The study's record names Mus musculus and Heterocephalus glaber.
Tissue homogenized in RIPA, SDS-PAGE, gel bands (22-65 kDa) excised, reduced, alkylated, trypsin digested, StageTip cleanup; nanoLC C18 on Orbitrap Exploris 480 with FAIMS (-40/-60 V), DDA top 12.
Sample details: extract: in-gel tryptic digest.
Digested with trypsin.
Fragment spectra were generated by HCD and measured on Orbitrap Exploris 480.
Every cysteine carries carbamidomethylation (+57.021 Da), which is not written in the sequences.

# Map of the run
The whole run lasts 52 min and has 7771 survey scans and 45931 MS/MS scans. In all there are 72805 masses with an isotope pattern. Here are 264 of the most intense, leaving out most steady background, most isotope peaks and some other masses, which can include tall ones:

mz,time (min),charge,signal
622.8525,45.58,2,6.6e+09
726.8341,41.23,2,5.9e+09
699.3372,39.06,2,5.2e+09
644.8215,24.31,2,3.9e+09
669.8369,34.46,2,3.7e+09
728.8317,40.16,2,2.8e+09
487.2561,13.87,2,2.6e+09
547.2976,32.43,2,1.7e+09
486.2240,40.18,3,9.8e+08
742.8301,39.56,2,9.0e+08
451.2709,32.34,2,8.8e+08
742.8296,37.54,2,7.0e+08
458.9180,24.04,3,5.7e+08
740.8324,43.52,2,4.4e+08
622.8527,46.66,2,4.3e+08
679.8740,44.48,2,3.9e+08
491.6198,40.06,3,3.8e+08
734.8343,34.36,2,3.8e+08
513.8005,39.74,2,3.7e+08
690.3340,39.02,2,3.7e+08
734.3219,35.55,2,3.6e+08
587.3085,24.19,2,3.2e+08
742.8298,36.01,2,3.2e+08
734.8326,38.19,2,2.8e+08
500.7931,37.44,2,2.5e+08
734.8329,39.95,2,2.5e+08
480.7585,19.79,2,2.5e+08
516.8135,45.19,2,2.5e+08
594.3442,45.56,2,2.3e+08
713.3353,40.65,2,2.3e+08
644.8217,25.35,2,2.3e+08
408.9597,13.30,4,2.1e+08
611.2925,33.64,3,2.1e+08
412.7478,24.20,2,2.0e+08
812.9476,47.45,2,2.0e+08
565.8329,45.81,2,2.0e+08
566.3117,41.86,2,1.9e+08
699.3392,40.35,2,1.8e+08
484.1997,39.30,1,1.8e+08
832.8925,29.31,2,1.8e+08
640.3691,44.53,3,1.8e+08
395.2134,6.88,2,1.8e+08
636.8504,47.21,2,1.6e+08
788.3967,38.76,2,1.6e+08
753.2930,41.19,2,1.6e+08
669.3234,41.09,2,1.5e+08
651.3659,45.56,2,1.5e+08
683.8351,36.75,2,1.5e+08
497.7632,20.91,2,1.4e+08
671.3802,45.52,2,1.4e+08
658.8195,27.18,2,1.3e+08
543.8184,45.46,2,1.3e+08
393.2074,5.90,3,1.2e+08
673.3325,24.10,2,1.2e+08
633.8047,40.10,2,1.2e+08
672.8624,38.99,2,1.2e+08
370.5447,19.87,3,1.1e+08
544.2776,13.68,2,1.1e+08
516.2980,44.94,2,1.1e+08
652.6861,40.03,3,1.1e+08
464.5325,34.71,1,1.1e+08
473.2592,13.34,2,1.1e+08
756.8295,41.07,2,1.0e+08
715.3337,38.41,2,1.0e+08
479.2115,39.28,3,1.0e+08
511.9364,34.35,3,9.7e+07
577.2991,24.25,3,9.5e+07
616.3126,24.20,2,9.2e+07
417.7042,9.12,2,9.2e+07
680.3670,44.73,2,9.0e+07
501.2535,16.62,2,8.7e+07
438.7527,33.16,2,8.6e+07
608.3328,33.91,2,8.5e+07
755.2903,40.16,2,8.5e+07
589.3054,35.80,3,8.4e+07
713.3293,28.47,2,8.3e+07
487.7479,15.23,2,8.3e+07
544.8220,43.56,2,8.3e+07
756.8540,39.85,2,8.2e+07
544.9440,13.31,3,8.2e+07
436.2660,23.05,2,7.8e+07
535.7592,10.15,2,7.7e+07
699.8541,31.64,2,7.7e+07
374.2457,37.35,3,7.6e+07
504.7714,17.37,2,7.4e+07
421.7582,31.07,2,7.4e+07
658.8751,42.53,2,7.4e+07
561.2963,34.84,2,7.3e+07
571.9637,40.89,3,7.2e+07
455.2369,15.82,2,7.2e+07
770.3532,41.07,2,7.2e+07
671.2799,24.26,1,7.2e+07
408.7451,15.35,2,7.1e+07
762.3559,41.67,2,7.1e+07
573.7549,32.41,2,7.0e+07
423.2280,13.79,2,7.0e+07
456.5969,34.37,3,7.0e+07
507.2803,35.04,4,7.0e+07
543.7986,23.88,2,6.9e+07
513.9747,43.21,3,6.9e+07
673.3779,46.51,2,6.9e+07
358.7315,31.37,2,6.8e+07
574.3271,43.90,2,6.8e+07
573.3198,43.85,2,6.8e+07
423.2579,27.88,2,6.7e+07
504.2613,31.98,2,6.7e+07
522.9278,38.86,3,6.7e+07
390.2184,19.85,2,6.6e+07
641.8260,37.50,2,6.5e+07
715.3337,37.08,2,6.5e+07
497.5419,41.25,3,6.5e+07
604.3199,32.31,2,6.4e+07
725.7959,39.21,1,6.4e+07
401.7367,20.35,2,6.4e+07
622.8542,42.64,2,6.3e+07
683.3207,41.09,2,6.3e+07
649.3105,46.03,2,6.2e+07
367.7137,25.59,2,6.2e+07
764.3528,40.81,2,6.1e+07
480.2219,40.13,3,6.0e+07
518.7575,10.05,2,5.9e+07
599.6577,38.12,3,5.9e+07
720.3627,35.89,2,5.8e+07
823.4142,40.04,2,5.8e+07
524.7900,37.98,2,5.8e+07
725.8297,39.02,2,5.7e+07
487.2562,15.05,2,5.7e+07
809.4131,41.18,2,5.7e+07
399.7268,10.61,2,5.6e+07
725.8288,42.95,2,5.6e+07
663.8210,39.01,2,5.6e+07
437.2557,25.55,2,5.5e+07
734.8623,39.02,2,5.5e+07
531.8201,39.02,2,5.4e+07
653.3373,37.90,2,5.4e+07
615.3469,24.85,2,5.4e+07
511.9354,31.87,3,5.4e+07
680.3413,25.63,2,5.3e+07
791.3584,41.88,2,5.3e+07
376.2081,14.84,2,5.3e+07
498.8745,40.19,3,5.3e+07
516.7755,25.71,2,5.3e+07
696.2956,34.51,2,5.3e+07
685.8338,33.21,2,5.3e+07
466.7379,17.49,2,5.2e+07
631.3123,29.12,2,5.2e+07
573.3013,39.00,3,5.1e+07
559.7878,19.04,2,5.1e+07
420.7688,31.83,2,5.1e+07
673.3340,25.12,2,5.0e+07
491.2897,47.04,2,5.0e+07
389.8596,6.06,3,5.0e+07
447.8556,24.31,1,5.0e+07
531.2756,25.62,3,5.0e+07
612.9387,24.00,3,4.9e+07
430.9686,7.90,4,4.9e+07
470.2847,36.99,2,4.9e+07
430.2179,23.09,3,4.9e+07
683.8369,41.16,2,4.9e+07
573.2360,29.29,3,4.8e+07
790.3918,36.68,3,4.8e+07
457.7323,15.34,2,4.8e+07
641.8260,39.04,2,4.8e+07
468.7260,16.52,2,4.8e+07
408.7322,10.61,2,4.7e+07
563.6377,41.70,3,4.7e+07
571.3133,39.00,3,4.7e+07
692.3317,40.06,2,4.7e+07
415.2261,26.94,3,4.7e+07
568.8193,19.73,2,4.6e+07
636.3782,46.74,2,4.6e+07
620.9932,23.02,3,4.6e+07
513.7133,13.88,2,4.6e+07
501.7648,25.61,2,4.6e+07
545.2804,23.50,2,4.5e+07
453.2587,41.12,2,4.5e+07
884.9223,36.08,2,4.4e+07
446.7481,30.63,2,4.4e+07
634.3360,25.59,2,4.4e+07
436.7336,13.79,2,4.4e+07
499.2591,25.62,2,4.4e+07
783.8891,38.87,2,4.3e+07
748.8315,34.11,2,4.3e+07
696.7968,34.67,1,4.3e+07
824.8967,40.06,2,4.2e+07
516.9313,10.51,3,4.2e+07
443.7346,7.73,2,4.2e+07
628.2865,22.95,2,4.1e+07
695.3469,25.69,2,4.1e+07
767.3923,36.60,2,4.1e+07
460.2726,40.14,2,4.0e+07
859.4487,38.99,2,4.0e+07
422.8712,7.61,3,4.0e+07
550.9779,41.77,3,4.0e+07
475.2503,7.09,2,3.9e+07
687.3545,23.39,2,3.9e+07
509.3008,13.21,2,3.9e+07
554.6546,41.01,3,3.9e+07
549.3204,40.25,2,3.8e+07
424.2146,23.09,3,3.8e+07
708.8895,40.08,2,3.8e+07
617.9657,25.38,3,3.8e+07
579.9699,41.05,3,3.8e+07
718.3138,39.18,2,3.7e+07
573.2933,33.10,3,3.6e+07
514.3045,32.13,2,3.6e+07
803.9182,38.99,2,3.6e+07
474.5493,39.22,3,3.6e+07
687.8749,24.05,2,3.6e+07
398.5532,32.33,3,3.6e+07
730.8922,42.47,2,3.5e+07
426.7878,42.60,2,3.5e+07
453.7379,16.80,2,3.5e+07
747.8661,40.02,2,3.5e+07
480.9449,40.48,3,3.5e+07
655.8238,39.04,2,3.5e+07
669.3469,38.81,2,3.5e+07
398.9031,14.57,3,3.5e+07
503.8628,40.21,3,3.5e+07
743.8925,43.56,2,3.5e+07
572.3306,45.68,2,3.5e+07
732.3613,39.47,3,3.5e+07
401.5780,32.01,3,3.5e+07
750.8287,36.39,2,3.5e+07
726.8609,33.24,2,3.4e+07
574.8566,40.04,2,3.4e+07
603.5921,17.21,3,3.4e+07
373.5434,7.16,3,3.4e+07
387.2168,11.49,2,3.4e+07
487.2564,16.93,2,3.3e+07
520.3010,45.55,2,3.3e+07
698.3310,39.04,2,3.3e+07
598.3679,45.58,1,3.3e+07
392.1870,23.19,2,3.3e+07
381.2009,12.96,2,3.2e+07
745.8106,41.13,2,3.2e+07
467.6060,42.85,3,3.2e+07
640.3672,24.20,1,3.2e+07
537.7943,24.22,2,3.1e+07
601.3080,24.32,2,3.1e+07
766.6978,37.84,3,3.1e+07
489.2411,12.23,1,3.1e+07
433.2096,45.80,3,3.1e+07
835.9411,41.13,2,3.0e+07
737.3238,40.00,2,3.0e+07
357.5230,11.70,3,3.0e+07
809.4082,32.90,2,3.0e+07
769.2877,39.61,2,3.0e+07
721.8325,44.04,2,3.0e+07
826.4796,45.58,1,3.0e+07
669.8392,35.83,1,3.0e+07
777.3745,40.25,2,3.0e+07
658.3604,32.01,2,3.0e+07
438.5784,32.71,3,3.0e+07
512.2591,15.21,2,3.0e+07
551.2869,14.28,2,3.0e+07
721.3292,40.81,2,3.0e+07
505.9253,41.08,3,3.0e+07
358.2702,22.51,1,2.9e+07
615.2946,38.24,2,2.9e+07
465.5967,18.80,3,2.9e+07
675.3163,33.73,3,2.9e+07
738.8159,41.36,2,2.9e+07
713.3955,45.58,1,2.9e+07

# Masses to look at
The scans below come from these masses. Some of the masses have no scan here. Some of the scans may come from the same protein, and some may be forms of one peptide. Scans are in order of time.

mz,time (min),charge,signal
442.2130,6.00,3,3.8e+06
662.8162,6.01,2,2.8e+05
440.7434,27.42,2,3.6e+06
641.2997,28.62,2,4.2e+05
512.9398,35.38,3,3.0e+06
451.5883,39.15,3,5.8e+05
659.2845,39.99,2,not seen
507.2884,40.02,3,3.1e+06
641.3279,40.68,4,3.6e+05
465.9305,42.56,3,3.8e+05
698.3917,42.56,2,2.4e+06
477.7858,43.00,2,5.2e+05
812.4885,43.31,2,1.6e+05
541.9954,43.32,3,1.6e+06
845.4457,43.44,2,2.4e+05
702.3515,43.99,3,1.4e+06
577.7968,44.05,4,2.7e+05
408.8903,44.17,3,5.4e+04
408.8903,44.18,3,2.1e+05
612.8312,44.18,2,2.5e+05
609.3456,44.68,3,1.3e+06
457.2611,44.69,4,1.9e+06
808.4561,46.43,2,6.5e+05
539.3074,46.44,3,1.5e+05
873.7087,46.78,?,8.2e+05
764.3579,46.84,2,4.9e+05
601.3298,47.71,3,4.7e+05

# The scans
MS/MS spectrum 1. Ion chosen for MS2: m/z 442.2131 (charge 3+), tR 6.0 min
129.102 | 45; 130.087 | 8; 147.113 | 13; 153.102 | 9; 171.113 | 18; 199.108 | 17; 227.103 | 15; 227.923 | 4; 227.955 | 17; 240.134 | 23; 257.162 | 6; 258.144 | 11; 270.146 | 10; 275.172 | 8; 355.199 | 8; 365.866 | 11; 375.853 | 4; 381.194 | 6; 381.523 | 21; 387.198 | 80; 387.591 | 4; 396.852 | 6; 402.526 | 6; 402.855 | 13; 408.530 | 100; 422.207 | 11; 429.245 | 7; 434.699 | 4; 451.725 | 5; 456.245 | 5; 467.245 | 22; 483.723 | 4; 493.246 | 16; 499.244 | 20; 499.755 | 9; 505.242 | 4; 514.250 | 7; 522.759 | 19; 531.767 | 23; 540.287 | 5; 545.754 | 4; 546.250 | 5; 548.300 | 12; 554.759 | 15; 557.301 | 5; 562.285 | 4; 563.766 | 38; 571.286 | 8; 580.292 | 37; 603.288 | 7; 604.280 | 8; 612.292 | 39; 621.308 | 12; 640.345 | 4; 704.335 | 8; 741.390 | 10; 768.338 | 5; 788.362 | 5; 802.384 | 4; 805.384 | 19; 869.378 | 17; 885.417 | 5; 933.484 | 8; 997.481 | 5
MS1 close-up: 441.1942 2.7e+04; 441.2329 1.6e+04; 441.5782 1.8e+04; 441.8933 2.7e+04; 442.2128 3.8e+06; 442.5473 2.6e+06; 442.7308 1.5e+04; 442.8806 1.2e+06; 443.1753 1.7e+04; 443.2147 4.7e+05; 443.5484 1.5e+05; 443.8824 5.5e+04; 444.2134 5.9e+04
First choice: TPEKTM(ox)QAM(ox)QK, 99%
Protein: Alpha-actinin-2 (Actn2, Q9JI91, Mus musculus)
Peak identities:
- y1-H2O, 129.102
- y1-NH3, 130.087
- y1, 147.113
- a2, 171.113
- b2, 199.108
- y2-H2O, 257.162
- y2-NH3, 258.144
- b5-H2O²⁺, 270.146
- y2, 275.172
- internal-PEK, 355.199
- y10³⁺, 408.530
- y3, 422.207
- y4-CH4SO, 429.245
- b4, 456.245
- y8-CH4SO²⁺, 467.245
- y4, 493.246
- y8²⁺, 499.244
- internal-KTM(ox)Q, 505.242
- y9-CH4SO²⁺, 531.767
- y9-H2O²⁺, 554.759
- y5-CH4SO, 557.301
- y9²⁺, 563.766
- y10-CH4SO²⁺, 580.292
- y10-H2O²⁺, 603.288
- y5-NH3, 604.280
- y10²⁺, 612.292
- y5, 621.308
- b6, 704.335
- y6, 768.338
- y7-CH4SO, 805.384
- y7, 869.378
- b8-H2O, 885.417
- y8-CH4SO, 933.484
- y8, 997.481

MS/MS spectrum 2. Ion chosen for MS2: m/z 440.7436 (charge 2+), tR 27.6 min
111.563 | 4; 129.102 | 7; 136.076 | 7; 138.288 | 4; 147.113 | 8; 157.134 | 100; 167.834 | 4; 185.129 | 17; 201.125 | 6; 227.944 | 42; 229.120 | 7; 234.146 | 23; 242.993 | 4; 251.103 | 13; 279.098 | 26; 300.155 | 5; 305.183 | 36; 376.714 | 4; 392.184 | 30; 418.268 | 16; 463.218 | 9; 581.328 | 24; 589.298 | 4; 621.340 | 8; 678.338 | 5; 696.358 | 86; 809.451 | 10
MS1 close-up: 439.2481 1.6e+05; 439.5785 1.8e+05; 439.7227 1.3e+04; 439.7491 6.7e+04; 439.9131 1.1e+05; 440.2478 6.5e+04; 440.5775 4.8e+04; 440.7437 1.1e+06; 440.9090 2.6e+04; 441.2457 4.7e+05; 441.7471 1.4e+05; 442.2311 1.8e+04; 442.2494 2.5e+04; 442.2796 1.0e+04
First choice: ALDYIASK, 99%
Protein: Alpha-actinin-2 (Actn2, Q9JI91, Mus musculus)
Peak identities:
- y1-H2O, 129.102
- imm(Y), 136.076
- y1, 147.113
- a2, 157.134
- b2, 185.129
- y4-NH3²⁺, 201.125
- internal-LD, 229.120
- y2, 234.146
- internal-DY-CO, 251.103
- internal-DY, 279.098
- b3, 300.155
- y3, 305.183
- internal-LDY, 392.184
- y4, 418.268
- b4, 463.218
- y5, 581.328
- y6-H2O, 678.338
- y6, 696.358
- y7, 809.451

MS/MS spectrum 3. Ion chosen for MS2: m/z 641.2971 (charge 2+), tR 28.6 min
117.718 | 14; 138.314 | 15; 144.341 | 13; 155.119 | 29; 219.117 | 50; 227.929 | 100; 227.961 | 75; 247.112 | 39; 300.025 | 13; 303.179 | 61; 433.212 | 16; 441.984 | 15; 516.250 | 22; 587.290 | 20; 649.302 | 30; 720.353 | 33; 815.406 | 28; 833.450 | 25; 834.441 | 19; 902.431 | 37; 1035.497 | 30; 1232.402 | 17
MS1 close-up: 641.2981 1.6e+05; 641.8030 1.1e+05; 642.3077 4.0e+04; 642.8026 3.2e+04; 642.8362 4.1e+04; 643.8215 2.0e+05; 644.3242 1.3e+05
First choice: M(ox)VSDIAGAW(diox)QR, 40%
Protein: Alpha-actinin-2 (Actn2, Q9JI91, Mus musculus), if the peptide is right
Peak identities:
- a2, 219.117
- b2, 247.112
- y2, 303.179
- y5, 649.302
- y6, 720.353
- y9, 1035.497

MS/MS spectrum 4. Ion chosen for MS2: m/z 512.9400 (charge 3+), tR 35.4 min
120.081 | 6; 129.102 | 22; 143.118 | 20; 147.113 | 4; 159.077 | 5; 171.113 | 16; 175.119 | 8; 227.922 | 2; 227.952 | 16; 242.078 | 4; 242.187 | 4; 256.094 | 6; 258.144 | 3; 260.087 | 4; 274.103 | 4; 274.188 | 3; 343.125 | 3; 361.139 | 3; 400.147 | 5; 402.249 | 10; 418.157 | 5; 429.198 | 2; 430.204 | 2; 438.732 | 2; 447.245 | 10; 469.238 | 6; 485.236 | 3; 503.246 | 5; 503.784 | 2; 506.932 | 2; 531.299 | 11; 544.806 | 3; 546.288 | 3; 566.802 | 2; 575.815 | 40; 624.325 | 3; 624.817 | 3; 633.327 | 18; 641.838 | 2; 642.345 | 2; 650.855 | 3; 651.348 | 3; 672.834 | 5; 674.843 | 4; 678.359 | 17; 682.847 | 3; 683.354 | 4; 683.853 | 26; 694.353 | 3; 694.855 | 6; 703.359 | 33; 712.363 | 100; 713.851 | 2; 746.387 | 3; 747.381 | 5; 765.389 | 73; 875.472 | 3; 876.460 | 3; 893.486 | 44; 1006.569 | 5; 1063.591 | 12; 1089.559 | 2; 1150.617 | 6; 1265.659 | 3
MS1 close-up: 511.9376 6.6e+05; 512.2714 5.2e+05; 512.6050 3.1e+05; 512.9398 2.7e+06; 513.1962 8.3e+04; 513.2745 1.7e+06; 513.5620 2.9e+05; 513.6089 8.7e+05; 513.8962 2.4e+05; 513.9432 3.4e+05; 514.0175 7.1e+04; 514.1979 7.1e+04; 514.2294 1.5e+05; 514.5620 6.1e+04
First choice: IGTDSGLKSFEQVR, 99%
Protein: Long-chain-fatty-acid--CoA ligase (ACSL1, A0A0P6J4Q9, Heterocephalus glaber)
Peak identities:
- imm(F), 120.081
- a2, 143.118
- internal-GT, 159.077
- b2, 171.113
- y1, 175.119
- internal-DSG-H2O, 242.078
- internal-LK, 242.187
- internal-GTD-H2O, 256.094
- internal-SGL, 258.144
- internal-DSG, 260.087
- internal-GTD, 274.103
- y2, 274.188
- y3, 402.249
- y7-NH3²⁺, 438.732
- y7²⁺, 447.245
- y8²⁺, 503.784
- parent-H2O³⁺, 506.932
- y10²⁺, 575.815
- y11-H2O²⁺, 624.325
- y11-NH3²⁺, 624.817
- y11²⁺, 633.327
- y12-H2O²⁺, 674.843
- y5, 678.359
- y12²⁺, 683.853
- y13-H2O²⁺, 703.359
- y13²⁺, 712.363
- y6-H2O, 747.381
- y6, 765.389
- y7-H2O, 875.472
- y7-NH3, 876.460
- y7, 893.486
- y8, 1006.569
- y9, 1063.591
- y10, 1150.617
- y11, 1265.659

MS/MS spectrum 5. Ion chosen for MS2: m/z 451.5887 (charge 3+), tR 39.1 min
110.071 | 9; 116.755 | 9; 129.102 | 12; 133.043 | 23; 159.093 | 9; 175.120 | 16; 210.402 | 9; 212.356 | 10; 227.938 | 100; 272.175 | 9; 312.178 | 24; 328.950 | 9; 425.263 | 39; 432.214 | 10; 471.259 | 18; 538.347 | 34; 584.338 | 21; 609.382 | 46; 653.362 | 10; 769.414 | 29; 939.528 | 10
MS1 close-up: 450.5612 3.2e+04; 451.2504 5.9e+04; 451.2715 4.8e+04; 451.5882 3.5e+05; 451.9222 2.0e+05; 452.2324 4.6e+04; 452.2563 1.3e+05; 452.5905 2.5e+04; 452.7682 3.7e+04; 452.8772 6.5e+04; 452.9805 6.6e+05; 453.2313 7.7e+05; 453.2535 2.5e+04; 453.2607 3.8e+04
First choice: KDGLGLCALIHR, 99%
Protein: Alpha-actinin-2 (Actn2, Q9JI91, Mus musculus)
Peak identities:
- imm(H), 110.071
- imm(C(cam)), 133.043
- y1, 175.120
- y2, 312.178
- y3, 425.263
- b5, 471.259
- y4, 538.347
- b6, 584.338
- y5, 609.382
- y6, 769.414
- y8, 939.528

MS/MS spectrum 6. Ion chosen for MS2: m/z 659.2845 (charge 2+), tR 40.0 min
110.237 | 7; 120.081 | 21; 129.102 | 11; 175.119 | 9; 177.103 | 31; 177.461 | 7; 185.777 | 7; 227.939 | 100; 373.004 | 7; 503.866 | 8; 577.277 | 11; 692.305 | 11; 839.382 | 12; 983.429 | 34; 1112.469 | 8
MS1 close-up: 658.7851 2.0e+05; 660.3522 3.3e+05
First choice: GFEGSFDELCR picked at isotope +1, 99%
Protein: Long-chain-fatty-acid--CoA ligase (ACSL1, A0A0P6J4Q9, Heterocephalus glaber)
Peak identities:
- imm(F), 120.081
- y1, 175.119
- a2, 177.103
- y4, 577.277
- y5, 692.305
- y8, 983.429
- y9, 1112.469

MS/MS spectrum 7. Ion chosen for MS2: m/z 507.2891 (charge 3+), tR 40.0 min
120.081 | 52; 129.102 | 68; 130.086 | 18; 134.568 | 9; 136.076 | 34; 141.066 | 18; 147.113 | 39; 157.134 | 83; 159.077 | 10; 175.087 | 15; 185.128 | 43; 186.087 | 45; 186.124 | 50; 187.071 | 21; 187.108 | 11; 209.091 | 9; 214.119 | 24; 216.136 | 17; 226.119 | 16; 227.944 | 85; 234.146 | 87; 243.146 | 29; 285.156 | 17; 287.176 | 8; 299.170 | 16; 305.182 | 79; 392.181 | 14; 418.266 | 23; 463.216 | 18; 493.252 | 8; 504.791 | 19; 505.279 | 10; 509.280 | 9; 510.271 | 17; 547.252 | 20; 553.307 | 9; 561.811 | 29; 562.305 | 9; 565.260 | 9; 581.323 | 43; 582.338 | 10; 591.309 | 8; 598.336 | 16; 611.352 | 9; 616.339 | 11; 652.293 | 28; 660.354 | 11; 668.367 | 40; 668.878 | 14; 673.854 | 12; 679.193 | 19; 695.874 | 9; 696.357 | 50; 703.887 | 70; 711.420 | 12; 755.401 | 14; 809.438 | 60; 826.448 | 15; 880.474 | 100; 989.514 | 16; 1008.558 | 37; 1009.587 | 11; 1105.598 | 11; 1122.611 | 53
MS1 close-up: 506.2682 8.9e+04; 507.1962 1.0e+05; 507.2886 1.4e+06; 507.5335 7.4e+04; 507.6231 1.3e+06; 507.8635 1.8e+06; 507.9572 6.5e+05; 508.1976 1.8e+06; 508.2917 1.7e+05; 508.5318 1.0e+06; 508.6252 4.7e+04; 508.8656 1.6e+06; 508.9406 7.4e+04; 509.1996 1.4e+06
Relative to scan 2, this peptide measures about 639.37 Da heavier. Shared peaks include scan 2's y1, y2, y3, y4, y5, y6 and y7.
First choice: IANVNKALDYIASK, 99%
Protein: Alpha-actinin-2 (Actn2, Q9JI91, Mus musculus)
Peak identities:
- y1-H2O, 129.102
- y1-NH3, 130.086
- imm(Y), 136.076
- internal-AS-H2O, 141.066
- y1, 147.113
- a2, 157.134
- internal-AS, 159.077
- b2, 185.128
- internal-AN, 186.087
- internal-NV-CO, 186.124
- internal-NV, 214.119
- y2-H2O, 216.136
- y2, 234.146
- internal-NK, 243.146
- internal-ANV, 285.156
- y3-H2O, 287.176
- b3, 299.170
- y3, 305.182
- internal-LDY, 392.181
- y4, 418.266
- internal-ALDY, 463.216
- y9²⁺, 504.791
- y10-NH3²⁺, 553.307
- y10²⁺, 561.811
- y5, 581.323
- y11²⁺, 611.352
- y12²⁺, 668.367
- y6, 696.357
- y13²⁺, 703.887
- b7, 711.420
- y7, 809.438
- y8, 880.474
- y9, 1008.558
- y10-NH3, 1105.598
- y10, 1122.611

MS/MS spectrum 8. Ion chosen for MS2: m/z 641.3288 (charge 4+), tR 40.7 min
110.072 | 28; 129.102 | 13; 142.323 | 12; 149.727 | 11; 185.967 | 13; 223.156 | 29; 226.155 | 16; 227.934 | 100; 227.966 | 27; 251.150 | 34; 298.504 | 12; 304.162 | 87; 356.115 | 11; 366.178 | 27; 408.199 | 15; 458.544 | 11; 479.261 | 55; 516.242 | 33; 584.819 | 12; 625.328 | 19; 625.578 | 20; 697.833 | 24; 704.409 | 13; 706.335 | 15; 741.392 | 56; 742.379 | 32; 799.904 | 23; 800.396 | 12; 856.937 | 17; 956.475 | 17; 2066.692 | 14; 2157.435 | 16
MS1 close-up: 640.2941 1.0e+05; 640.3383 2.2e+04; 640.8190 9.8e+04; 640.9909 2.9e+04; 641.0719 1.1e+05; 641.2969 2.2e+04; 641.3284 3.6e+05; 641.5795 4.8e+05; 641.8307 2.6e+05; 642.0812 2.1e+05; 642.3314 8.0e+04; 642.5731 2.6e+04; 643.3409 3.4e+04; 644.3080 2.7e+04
First choice: HLDIPKM(ox)LDAEDIVNTPKPDER, 90%
Protein: Alpha-actinin-2 (Actn2, Q9JI91, Mus musculus)
Peak identities:
- imm(H), 110.072
- a2, 223.156
- internal-PK, 226.155
- b2, 251.150
- y2, 304.162
- b3, 366.178
- b4, 479.261
- y4, 516.242
- y10²⁺, 584.819
- parent-CH4SO⁴⁺, 625.328
- parent-CH4SO⁴⁺ isotope, 625.578
- b12²⁺, 697.833
- b6, 704.409
- y6, 741.392
- y13²⁺, 742.379
- y8, 956.475

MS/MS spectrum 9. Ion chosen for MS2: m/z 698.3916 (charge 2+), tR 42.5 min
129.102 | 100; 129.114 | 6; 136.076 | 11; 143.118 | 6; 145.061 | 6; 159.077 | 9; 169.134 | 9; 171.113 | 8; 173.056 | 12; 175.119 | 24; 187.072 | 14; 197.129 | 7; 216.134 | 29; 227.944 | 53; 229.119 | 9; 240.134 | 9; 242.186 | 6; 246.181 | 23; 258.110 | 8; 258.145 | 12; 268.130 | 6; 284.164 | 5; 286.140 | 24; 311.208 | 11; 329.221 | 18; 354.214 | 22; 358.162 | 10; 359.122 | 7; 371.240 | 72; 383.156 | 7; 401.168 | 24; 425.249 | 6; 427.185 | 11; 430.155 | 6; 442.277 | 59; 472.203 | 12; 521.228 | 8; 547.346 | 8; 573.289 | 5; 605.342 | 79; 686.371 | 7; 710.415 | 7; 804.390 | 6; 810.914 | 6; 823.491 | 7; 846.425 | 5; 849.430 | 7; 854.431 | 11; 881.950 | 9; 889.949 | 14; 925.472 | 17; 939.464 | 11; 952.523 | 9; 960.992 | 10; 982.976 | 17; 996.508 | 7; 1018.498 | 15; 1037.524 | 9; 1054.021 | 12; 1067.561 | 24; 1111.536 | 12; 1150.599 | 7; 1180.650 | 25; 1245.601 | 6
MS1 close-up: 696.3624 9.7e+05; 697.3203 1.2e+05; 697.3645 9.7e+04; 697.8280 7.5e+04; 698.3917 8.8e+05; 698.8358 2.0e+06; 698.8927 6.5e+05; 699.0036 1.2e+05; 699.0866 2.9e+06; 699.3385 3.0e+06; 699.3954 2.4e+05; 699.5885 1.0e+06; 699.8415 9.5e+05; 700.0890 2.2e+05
First choice: SKIDELYSTIKV, 99%
Protein: Long-chain-fatty-acid--CoA ligase (ACSL1, A0A0P6J4Q9, Heterocephalus glaber)
Peak identities:
- imm(Y), 136.076
- b2, 216.134
- y2, 246.181
- b3-H2O, 311.208
- b3, 329.221
- internal-IDE, 358.162
- internal-DELY, 521.228
- y5, 547.346
- b5, 573.289
- b6, 686.371
- y6, 710.415
- y7, 823.491
- b7, 849.430
- y8, 952.523
- b9, 1037.524
- y9, 1067.561
- b10, 1150.599
- y10, 1180.650

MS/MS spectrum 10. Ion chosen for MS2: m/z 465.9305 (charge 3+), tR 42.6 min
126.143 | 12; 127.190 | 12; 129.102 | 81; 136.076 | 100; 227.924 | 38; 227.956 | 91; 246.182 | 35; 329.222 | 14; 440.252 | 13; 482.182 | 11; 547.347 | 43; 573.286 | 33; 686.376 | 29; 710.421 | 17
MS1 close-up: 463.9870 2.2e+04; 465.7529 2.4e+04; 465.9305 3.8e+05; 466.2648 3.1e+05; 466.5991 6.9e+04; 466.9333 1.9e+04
The same neutral mass as scan 9, at another charge and at about the same time. The peaks in common include that scan's b3, b5, b6, y2, y5 and y6.
First choice: SKIDELYSTIKV, 90%
Protein: Long-chain-fatty-acid--CoA ligase (ACSL1, A0A0P6J4Q9, Heterocephalus glaber)
Peak identities:
- imm(Y), 136.076
- y2, 246.182
- b3, 329.222
- y5, 547.347
- b5, 573.286
- b6, 686.376
- y6, 710.421

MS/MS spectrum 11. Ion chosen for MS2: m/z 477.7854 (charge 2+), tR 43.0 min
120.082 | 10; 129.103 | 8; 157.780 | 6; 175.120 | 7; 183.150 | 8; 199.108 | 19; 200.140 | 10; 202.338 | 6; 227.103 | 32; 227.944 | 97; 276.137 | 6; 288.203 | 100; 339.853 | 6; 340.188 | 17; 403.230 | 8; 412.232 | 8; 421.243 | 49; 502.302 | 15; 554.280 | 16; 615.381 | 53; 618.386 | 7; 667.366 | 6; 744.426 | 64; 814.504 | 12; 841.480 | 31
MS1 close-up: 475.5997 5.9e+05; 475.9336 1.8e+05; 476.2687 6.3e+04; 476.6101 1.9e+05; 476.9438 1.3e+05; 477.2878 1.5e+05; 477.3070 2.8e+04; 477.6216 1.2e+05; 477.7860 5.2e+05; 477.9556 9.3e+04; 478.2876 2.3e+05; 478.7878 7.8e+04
First choice: LPELVDIR, 99%
Protein: Long-chain-fatty-acid--CoA ligase (ACSL1, A0A0P6J4Q9, Heterocephalus glaber)
Peak identities:
- y1, 175.120
- a2, 183.150
- internal-PE-CO, 199.108
- internal-PE, 227.103
- y2, 288.203
- b3, 340.188
- y3, 403.230
- y7²⁺, 421.243
- y4, 502.302
- internal-PELVD, 554.280
- y5, 615.381
- b6, 667.366
- y6, 744.426
- y7, 841.480

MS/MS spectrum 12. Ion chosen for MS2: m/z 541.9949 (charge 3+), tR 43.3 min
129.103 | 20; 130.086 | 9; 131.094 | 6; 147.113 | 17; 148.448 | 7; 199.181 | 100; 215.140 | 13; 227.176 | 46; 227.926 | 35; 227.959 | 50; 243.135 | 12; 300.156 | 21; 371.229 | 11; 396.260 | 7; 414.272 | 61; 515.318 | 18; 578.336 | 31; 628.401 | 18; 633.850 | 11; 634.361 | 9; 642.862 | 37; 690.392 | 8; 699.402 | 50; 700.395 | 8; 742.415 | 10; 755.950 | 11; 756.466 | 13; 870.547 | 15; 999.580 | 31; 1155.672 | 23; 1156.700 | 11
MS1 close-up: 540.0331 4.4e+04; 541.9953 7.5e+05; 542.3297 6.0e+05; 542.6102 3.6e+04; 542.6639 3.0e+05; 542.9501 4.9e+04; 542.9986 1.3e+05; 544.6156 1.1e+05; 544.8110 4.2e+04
First choice: ILLEGVENKLTPGLK, 99%
Protein: Long-chain-fatty-acid--CoA ligase (ACSL1, A0A0P6J4Q9, Heterocephalus glaber)
Peak identities:
- y1-H2O, 129.103
- y1-NH3, 130.086
- y1, 147.113
- a2, 199.181
- internal-LT, 215.140
- b2, 227.176
- internal-LE, 243.135
- internal-LEG, 300.156
- y4-H2O, 396.260
- y4, 414.272
- y5, 515.318
- y11²⁺, 578.336
- y6, 628.401
- y12-H2O²⁺, 633.850
- y12²⁺, 642.862
- y13-H2O²⁺, 690.392
- y13²⁺, 699.402
- y14²⁺, 755.950
- y8, 870.547
- y9, 999.580
- y11, 1155.672

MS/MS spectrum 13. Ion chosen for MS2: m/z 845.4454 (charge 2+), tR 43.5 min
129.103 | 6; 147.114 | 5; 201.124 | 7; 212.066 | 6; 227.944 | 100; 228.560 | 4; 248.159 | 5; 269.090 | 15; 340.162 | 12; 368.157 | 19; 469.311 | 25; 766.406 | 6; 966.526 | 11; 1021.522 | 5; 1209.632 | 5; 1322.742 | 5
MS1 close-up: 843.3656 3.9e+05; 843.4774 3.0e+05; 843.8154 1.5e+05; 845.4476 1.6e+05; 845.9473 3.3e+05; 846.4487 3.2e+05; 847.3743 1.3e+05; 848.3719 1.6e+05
First choice: N(-nh3)NGVIDKSLFSNVATK, 35%; else NN(-nh3)GVIDKSLFSNVATK, 35%
Protein: Bifunctional purine biosynthesis protein ATIC (Atic, G5BHR5, Heterocephalus glaber), if the peptide is right
Peak identities for the first candidate:
- y1-H2O, 129.103
- y1, 147.114
- b2, 212.066
- y2, 248.159
- b3, 269.090
- a4, 340.162
- b4, 368.157
- y7, 766.406
- y9, 966.526
- y11, 1209.632
- y12, 1322.742

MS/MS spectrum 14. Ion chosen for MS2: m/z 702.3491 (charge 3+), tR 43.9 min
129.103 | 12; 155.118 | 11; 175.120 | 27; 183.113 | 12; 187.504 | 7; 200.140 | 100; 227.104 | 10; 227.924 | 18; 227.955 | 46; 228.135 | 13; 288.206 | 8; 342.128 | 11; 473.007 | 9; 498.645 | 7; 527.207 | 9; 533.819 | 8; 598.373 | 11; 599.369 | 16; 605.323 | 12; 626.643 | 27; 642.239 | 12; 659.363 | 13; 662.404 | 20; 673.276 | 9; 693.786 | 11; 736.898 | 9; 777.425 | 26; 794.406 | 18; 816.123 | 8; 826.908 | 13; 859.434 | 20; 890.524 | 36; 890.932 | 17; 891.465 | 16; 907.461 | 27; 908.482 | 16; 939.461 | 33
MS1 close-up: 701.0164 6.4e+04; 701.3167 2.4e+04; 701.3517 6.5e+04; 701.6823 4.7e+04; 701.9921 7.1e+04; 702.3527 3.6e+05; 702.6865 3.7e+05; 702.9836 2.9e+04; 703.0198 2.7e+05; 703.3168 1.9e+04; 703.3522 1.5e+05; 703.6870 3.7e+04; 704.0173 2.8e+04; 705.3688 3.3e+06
First choice: NIPEDNADM(ox)AKLDFNLIR, 90%
Protein: Bifunctional purine biosynthesis protein ATIC (Atic, G5BHR5, Heterocephalus glaber)
Peak identities:
- y1, 175.120
- a2, 200.140
- internal-PE, 227.104
- b2, 228.135
- y2, 288.206
- internal-PED, 342.128
- y16³⁺, 626.643
- internal-PEDNAD, 642.239
- y5, 662.404
- y6, 777.425
- y7, 890.524
- y15²⁺, 890.932
- y16-CH4SO²⁺, 907.461
- y16²⁺, 939.461

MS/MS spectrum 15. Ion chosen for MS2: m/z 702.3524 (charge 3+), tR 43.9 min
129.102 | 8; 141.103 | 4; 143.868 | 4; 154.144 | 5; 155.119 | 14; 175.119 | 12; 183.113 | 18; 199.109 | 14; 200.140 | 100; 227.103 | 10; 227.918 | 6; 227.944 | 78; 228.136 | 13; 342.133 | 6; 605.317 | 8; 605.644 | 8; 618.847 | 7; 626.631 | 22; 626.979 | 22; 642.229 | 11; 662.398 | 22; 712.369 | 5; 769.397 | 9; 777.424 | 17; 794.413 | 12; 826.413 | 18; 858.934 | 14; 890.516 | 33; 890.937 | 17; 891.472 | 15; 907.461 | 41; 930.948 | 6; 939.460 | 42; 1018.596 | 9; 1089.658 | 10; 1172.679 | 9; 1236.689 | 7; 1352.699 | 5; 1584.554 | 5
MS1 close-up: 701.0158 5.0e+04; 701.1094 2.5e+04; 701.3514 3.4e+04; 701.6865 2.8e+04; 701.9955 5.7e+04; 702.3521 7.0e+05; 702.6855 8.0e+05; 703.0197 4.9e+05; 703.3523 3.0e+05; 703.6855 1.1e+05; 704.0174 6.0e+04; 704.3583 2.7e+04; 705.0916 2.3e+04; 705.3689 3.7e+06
Same precursor as scan 14 and at about the same time. Recurring here: that scan's b2, y1, y5, y6, y7, y15²⁺ and y16²⁺.
First choice: NIPEDNADM(ox)AKLDFNLIR, 99%
Protein: Bifunctional purine biosynthesis protein ATIC (Atic, G5BHR5, Heterocephalus glaber)
Peak identities:
- y1, 175.119
- internal-PE-CO, 199.109
- a2, 200.140
- internal-PE, 227.103
- b2, 228.136
- internal-PED, 342.133
- y10²⁺, 618.847
- y5, 662.398
- y6, 777.424
- y14-CH4SO²⁺, 794.413
- y14²⁺, 826.413
- y15-CH4SO²⁺, 858.934
- y7, 890.516
- y15²⁺, 890.937
- y16-CH4SO²⁺, 907.461
- y16-NH3²⁺, 930.948
- y16²⁺, 939.460
- y8, 1018.596
- y9, 1089.658
- y10-CH4SO, 1172.679
- y10, 1236.689

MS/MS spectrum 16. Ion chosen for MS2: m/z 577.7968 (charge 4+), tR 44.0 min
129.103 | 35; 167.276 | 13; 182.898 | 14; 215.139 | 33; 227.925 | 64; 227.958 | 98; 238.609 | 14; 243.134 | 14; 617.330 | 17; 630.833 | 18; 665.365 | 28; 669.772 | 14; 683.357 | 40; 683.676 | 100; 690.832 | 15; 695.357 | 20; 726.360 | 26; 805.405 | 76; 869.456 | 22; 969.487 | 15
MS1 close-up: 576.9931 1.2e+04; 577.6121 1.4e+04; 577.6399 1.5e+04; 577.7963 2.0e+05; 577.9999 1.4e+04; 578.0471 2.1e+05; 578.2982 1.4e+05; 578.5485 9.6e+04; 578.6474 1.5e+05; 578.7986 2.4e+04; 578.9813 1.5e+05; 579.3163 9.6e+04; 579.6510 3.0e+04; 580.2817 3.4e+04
First choice: LEQAEKGYEEW(diox)LLNEIRR, 35%
Protein: Alpha-actinin-2 (Actn2, Q9JI91, Mus musculus) (or a close relative), if the peptide is right
Peak identities:
- a2, 215.139
- b2, 243.134
- y9²⁺, 630.833
- y10²⁺, 695.357
- y12²⁺, 805.405
- y13²⁺, 869.456
- y15²⁺, 969.487

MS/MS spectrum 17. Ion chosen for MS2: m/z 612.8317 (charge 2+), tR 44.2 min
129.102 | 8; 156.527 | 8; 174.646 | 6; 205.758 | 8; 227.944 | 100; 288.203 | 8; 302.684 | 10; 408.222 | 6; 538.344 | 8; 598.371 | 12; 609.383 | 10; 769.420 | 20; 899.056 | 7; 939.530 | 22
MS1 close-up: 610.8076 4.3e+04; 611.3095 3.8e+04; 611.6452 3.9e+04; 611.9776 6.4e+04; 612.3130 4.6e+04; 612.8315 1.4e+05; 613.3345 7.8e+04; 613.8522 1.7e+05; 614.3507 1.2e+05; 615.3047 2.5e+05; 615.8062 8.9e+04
Compared with scan 5, this peptide measures about 128.10 Da lighter. Recurring here: that scan's y4, y5, y6 and y8.
First choice: DGLGLCALIHR, 90%
Protein: Alpha-actinin-2 (Actn2, Q9JI91, Mus musculus)
Peak identities:
- y4, 538.344
- y5, 609.383
- y6, 769.420
- y8, 939.530

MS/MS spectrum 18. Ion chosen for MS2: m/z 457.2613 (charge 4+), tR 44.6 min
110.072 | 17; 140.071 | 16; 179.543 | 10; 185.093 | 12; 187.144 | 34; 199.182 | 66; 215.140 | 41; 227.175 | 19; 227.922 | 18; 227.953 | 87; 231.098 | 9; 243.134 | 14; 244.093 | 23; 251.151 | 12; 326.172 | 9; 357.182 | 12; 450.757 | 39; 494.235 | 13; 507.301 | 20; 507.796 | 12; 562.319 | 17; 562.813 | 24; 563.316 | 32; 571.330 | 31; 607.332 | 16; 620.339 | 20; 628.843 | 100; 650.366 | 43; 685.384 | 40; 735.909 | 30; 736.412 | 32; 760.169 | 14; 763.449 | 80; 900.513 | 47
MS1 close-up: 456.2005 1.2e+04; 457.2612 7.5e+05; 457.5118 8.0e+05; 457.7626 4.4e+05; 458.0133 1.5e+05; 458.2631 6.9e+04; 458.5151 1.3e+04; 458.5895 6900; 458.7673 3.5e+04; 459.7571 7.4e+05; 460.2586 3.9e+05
First choice: LLETIDQLHLEFAKR, 99%
Protein: Alpha-actinin-2 (Actn2, Q9JI91, Mus musculus)
Peak identities:
- imm(H), 110.072
- internal-TI-CO, 187.144
- a2, 199.182
- internal-TI, 215.140
- b2, 227.175
- internal-ET, 231.098
- internal-LE, 243.134
- internal-DQ, 244.093
- internal-LH, 251.151
- y7²⁺, 450.757
- internal-DQLH, 494.235
- y8²⁺, 507.301
- y9-H2O²⁺, 562.319
- y9-NH3²⁺, 562.813
- y9-NH3²⁺ isotope, 563.316
- y9²⁺, 571.330
- y10²⁺, 628.843
- y5, 650.366
- b6, 685.384
- y12²⁺, 735.909
- y12²⁺ isotope, 736.412
- y6, 763.449
- y7, 900.513

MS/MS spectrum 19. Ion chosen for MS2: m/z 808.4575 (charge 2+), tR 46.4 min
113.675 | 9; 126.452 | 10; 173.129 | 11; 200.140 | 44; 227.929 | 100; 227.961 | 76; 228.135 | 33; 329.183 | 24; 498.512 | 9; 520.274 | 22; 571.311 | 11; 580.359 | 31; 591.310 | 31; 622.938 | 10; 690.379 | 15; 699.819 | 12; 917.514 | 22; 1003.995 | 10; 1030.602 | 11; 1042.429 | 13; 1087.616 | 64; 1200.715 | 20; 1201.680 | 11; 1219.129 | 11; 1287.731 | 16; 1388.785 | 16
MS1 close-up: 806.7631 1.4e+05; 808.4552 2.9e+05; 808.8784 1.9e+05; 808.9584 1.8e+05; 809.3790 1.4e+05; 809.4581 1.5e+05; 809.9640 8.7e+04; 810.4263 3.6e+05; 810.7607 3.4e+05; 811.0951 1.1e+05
First choice: NLTSLGLNLVASGGTAK, 99%
Protein: Bifunctional purine biosynthesis protein ATIC (Atic, G5BHR5, Heterocephalus glaber)
Peak identities:
- a2, 200.140
- b2, 228.135
- b3, 329.183
- y6, 520.274
- y7, 591.310
- y8, 690.379
- y10, 917.514
- y11, 1030.602
- y12, 1087.616
- y13, 1200.715
- y14, 1287.731
- y15, 1388.785

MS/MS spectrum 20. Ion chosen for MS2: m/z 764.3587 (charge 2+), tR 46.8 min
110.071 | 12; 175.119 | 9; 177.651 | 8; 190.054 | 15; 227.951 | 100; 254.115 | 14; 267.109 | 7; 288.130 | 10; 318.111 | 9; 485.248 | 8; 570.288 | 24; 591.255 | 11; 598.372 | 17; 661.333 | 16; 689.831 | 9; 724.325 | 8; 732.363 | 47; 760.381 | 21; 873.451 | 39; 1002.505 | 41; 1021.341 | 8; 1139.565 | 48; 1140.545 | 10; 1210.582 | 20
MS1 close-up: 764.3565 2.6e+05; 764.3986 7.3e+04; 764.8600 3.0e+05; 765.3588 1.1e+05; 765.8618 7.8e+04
First choice: (ac)-M(ox)QAHELFQYFR, 99%
Protein: Long-chain-fatty-acid--CoA ligase (ACSL1, A0A0P6J4Q9, Heterocephalus glaber)
Peak identities:
- imm(H), 110.071
- y1, 175.119
- b1, 190.054
- b2-CH4SO, 254.115
- internal-HE, 267.109
- b2, 318.111
- y3, 485.248
- y8²⁺, 570.288
- b5-CH4SO, 591.255
- y10-NH3²⁺, 661.333
- y5, 760.381
- y6, 873.451
- y7, 1002.505
- y8, 1139.565
- y9, 1210.582

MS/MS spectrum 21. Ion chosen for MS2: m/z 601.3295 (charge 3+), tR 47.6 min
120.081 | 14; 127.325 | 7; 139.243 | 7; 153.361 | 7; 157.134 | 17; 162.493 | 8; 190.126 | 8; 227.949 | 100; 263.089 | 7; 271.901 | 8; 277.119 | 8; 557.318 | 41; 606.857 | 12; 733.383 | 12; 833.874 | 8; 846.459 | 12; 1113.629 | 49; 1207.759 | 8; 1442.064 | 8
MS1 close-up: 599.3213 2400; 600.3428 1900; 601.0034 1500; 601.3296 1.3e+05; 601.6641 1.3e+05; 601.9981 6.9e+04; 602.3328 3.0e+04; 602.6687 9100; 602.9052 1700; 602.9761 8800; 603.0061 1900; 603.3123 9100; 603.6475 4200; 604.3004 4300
First choice: ALFEEVPGLLTEAEKR, 90%
Protein: Bifunctional purine biosynthesis protein ATIC (Atic, G5BHR5, Heterocephalus glaber)
Peak identities:
- imm(F), 120.081
- a2, 157.134
- internal-FE, 277.119
- y10²⁺, 557.318
- y11²⁺, 606.857
- y6, 733.383
- y7, 846.459
- y10, 1113.629

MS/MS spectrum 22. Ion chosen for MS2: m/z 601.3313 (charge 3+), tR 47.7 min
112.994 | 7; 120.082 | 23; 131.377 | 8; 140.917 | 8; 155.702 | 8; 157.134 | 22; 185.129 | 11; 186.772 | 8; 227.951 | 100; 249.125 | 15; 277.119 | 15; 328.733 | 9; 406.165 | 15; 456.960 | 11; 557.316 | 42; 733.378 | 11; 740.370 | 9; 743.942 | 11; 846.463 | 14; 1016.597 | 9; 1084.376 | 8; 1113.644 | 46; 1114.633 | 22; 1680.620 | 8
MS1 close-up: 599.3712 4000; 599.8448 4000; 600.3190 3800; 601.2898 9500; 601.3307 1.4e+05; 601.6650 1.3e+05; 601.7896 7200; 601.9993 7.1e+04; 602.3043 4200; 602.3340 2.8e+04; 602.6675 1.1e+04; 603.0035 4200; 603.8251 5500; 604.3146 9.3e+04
Same precursor as scan 21 and at about the same time. Shared peaks include scan 21's y6, y7, y10 and y10²⁺.
First choice: ALFEEVPGLLTEAEKR, 90%
Protein: Bifunctional purine biosynthesis protein ATIC (Atic, G5BHR5, Heterocephalus glaber)
Peak identities:
- imm(F), 120.082
- a2, 157.134
- b2, 185.129
- y10²⁺, 557.316
- y6, 733.378
- y7, 846.463
- y10, 1113.644

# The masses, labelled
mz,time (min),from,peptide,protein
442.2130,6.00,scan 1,TPEKTM(ox)QAM(ox)QK,Actn2
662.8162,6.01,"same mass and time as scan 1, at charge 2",TPEKTM(ox)QAM(ox)QK,Actn2
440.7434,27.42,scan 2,ALDYIASK,Actn2
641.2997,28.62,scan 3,M(ox)VSDIAGAW(diox)QR (only a guess),"Actn2, if the peptide is right"
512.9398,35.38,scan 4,IGTDSGLKSFEQVR,ACSL1
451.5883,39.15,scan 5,KDGLGLCALIHR,Actn2
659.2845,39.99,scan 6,GFEGSFDELCR picked at isotope +1,ACSL1
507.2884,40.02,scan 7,IANVNKALDYIASK,Actn2
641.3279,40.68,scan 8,HLDIPKM(ox)LDAEDIVNTPKPDER,Actn2
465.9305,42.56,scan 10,SKIDELYSTIKV,ACSL1
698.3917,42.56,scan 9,SKIDELYSTIKV,ACSL1
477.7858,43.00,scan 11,LPELVDIR,ACSL1
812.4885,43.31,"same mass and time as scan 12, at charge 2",ILLEGVENKLTPGLK,ACSL1
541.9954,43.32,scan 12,ILLEGVENKLTPGLK,ACSL1
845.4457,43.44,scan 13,N(-nh3)NGVIDKSLFSNVATK (only a guess),"Atic, if the peptide is right"
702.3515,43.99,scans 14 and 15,NIPEDNADM(ox)AKLDFNLIR,Atic
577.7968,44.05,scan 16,LEQAEKGYEEW(diox)LLNEIRR (only a guess),"Actn2 (or a close relative), if the peptide is right"
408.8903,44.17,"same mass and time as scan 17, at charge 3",DGLGLCALIHR,Actn2
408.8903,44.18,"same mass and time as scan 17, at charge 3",DGLGLCALIHR,Actn2
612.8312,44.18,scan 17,DGLGLCALIHR,Actn2
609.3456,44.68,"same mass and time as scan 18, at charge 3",LLETIDQLHLEFAKR,Actn2
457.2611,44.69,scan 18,LLETIDQLHLEFAKR,Actn2
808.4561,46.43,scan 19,NLTSLGLNLVASGGTAK,Atic
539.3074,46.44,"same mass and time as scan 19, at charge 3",NLTSLGLNLVASGGTAK,Atic
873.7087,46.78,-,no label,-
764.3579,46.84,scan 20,(ac)-M(ox)QAHELFQYFR,ACSL1
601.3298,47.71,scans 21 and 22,ALFEEVPGLLTEAEKR,Atic

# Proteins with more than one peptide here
- Scans 1, 2, 5, 7, 8, 17 and 18: 7 peptides of Alpha-actinin-2 (Actn2, Q9JI91, Mus musculus). These scans cover residues 97-110, 181-192, 222-243, 308-318 and 510-524 of its 894 residues. Scans 3 and 16 may belong here too.
- Scans 4, 6, 9, 10, 11, 12 and 20: 6 peptides of Long-chain-fatty-acid--CoA ligase (ACSL1, A0A0P6J4Q9, Heterocephalus glaber). These scans cover residues 1-19, 208-222, 616-626, 641-654 and 687-698 of its 698 residues.
- Scans 14, 15, 19, 21 and 22: 3 peptides of Bifunctional purine biosynthesis protein ATIC (Atic, G5BHR5, Heterocephalus glaber). These scans cover residues 23-39, 80-97 and 510-525 of its 592 residues. Scan 13 may belong here too.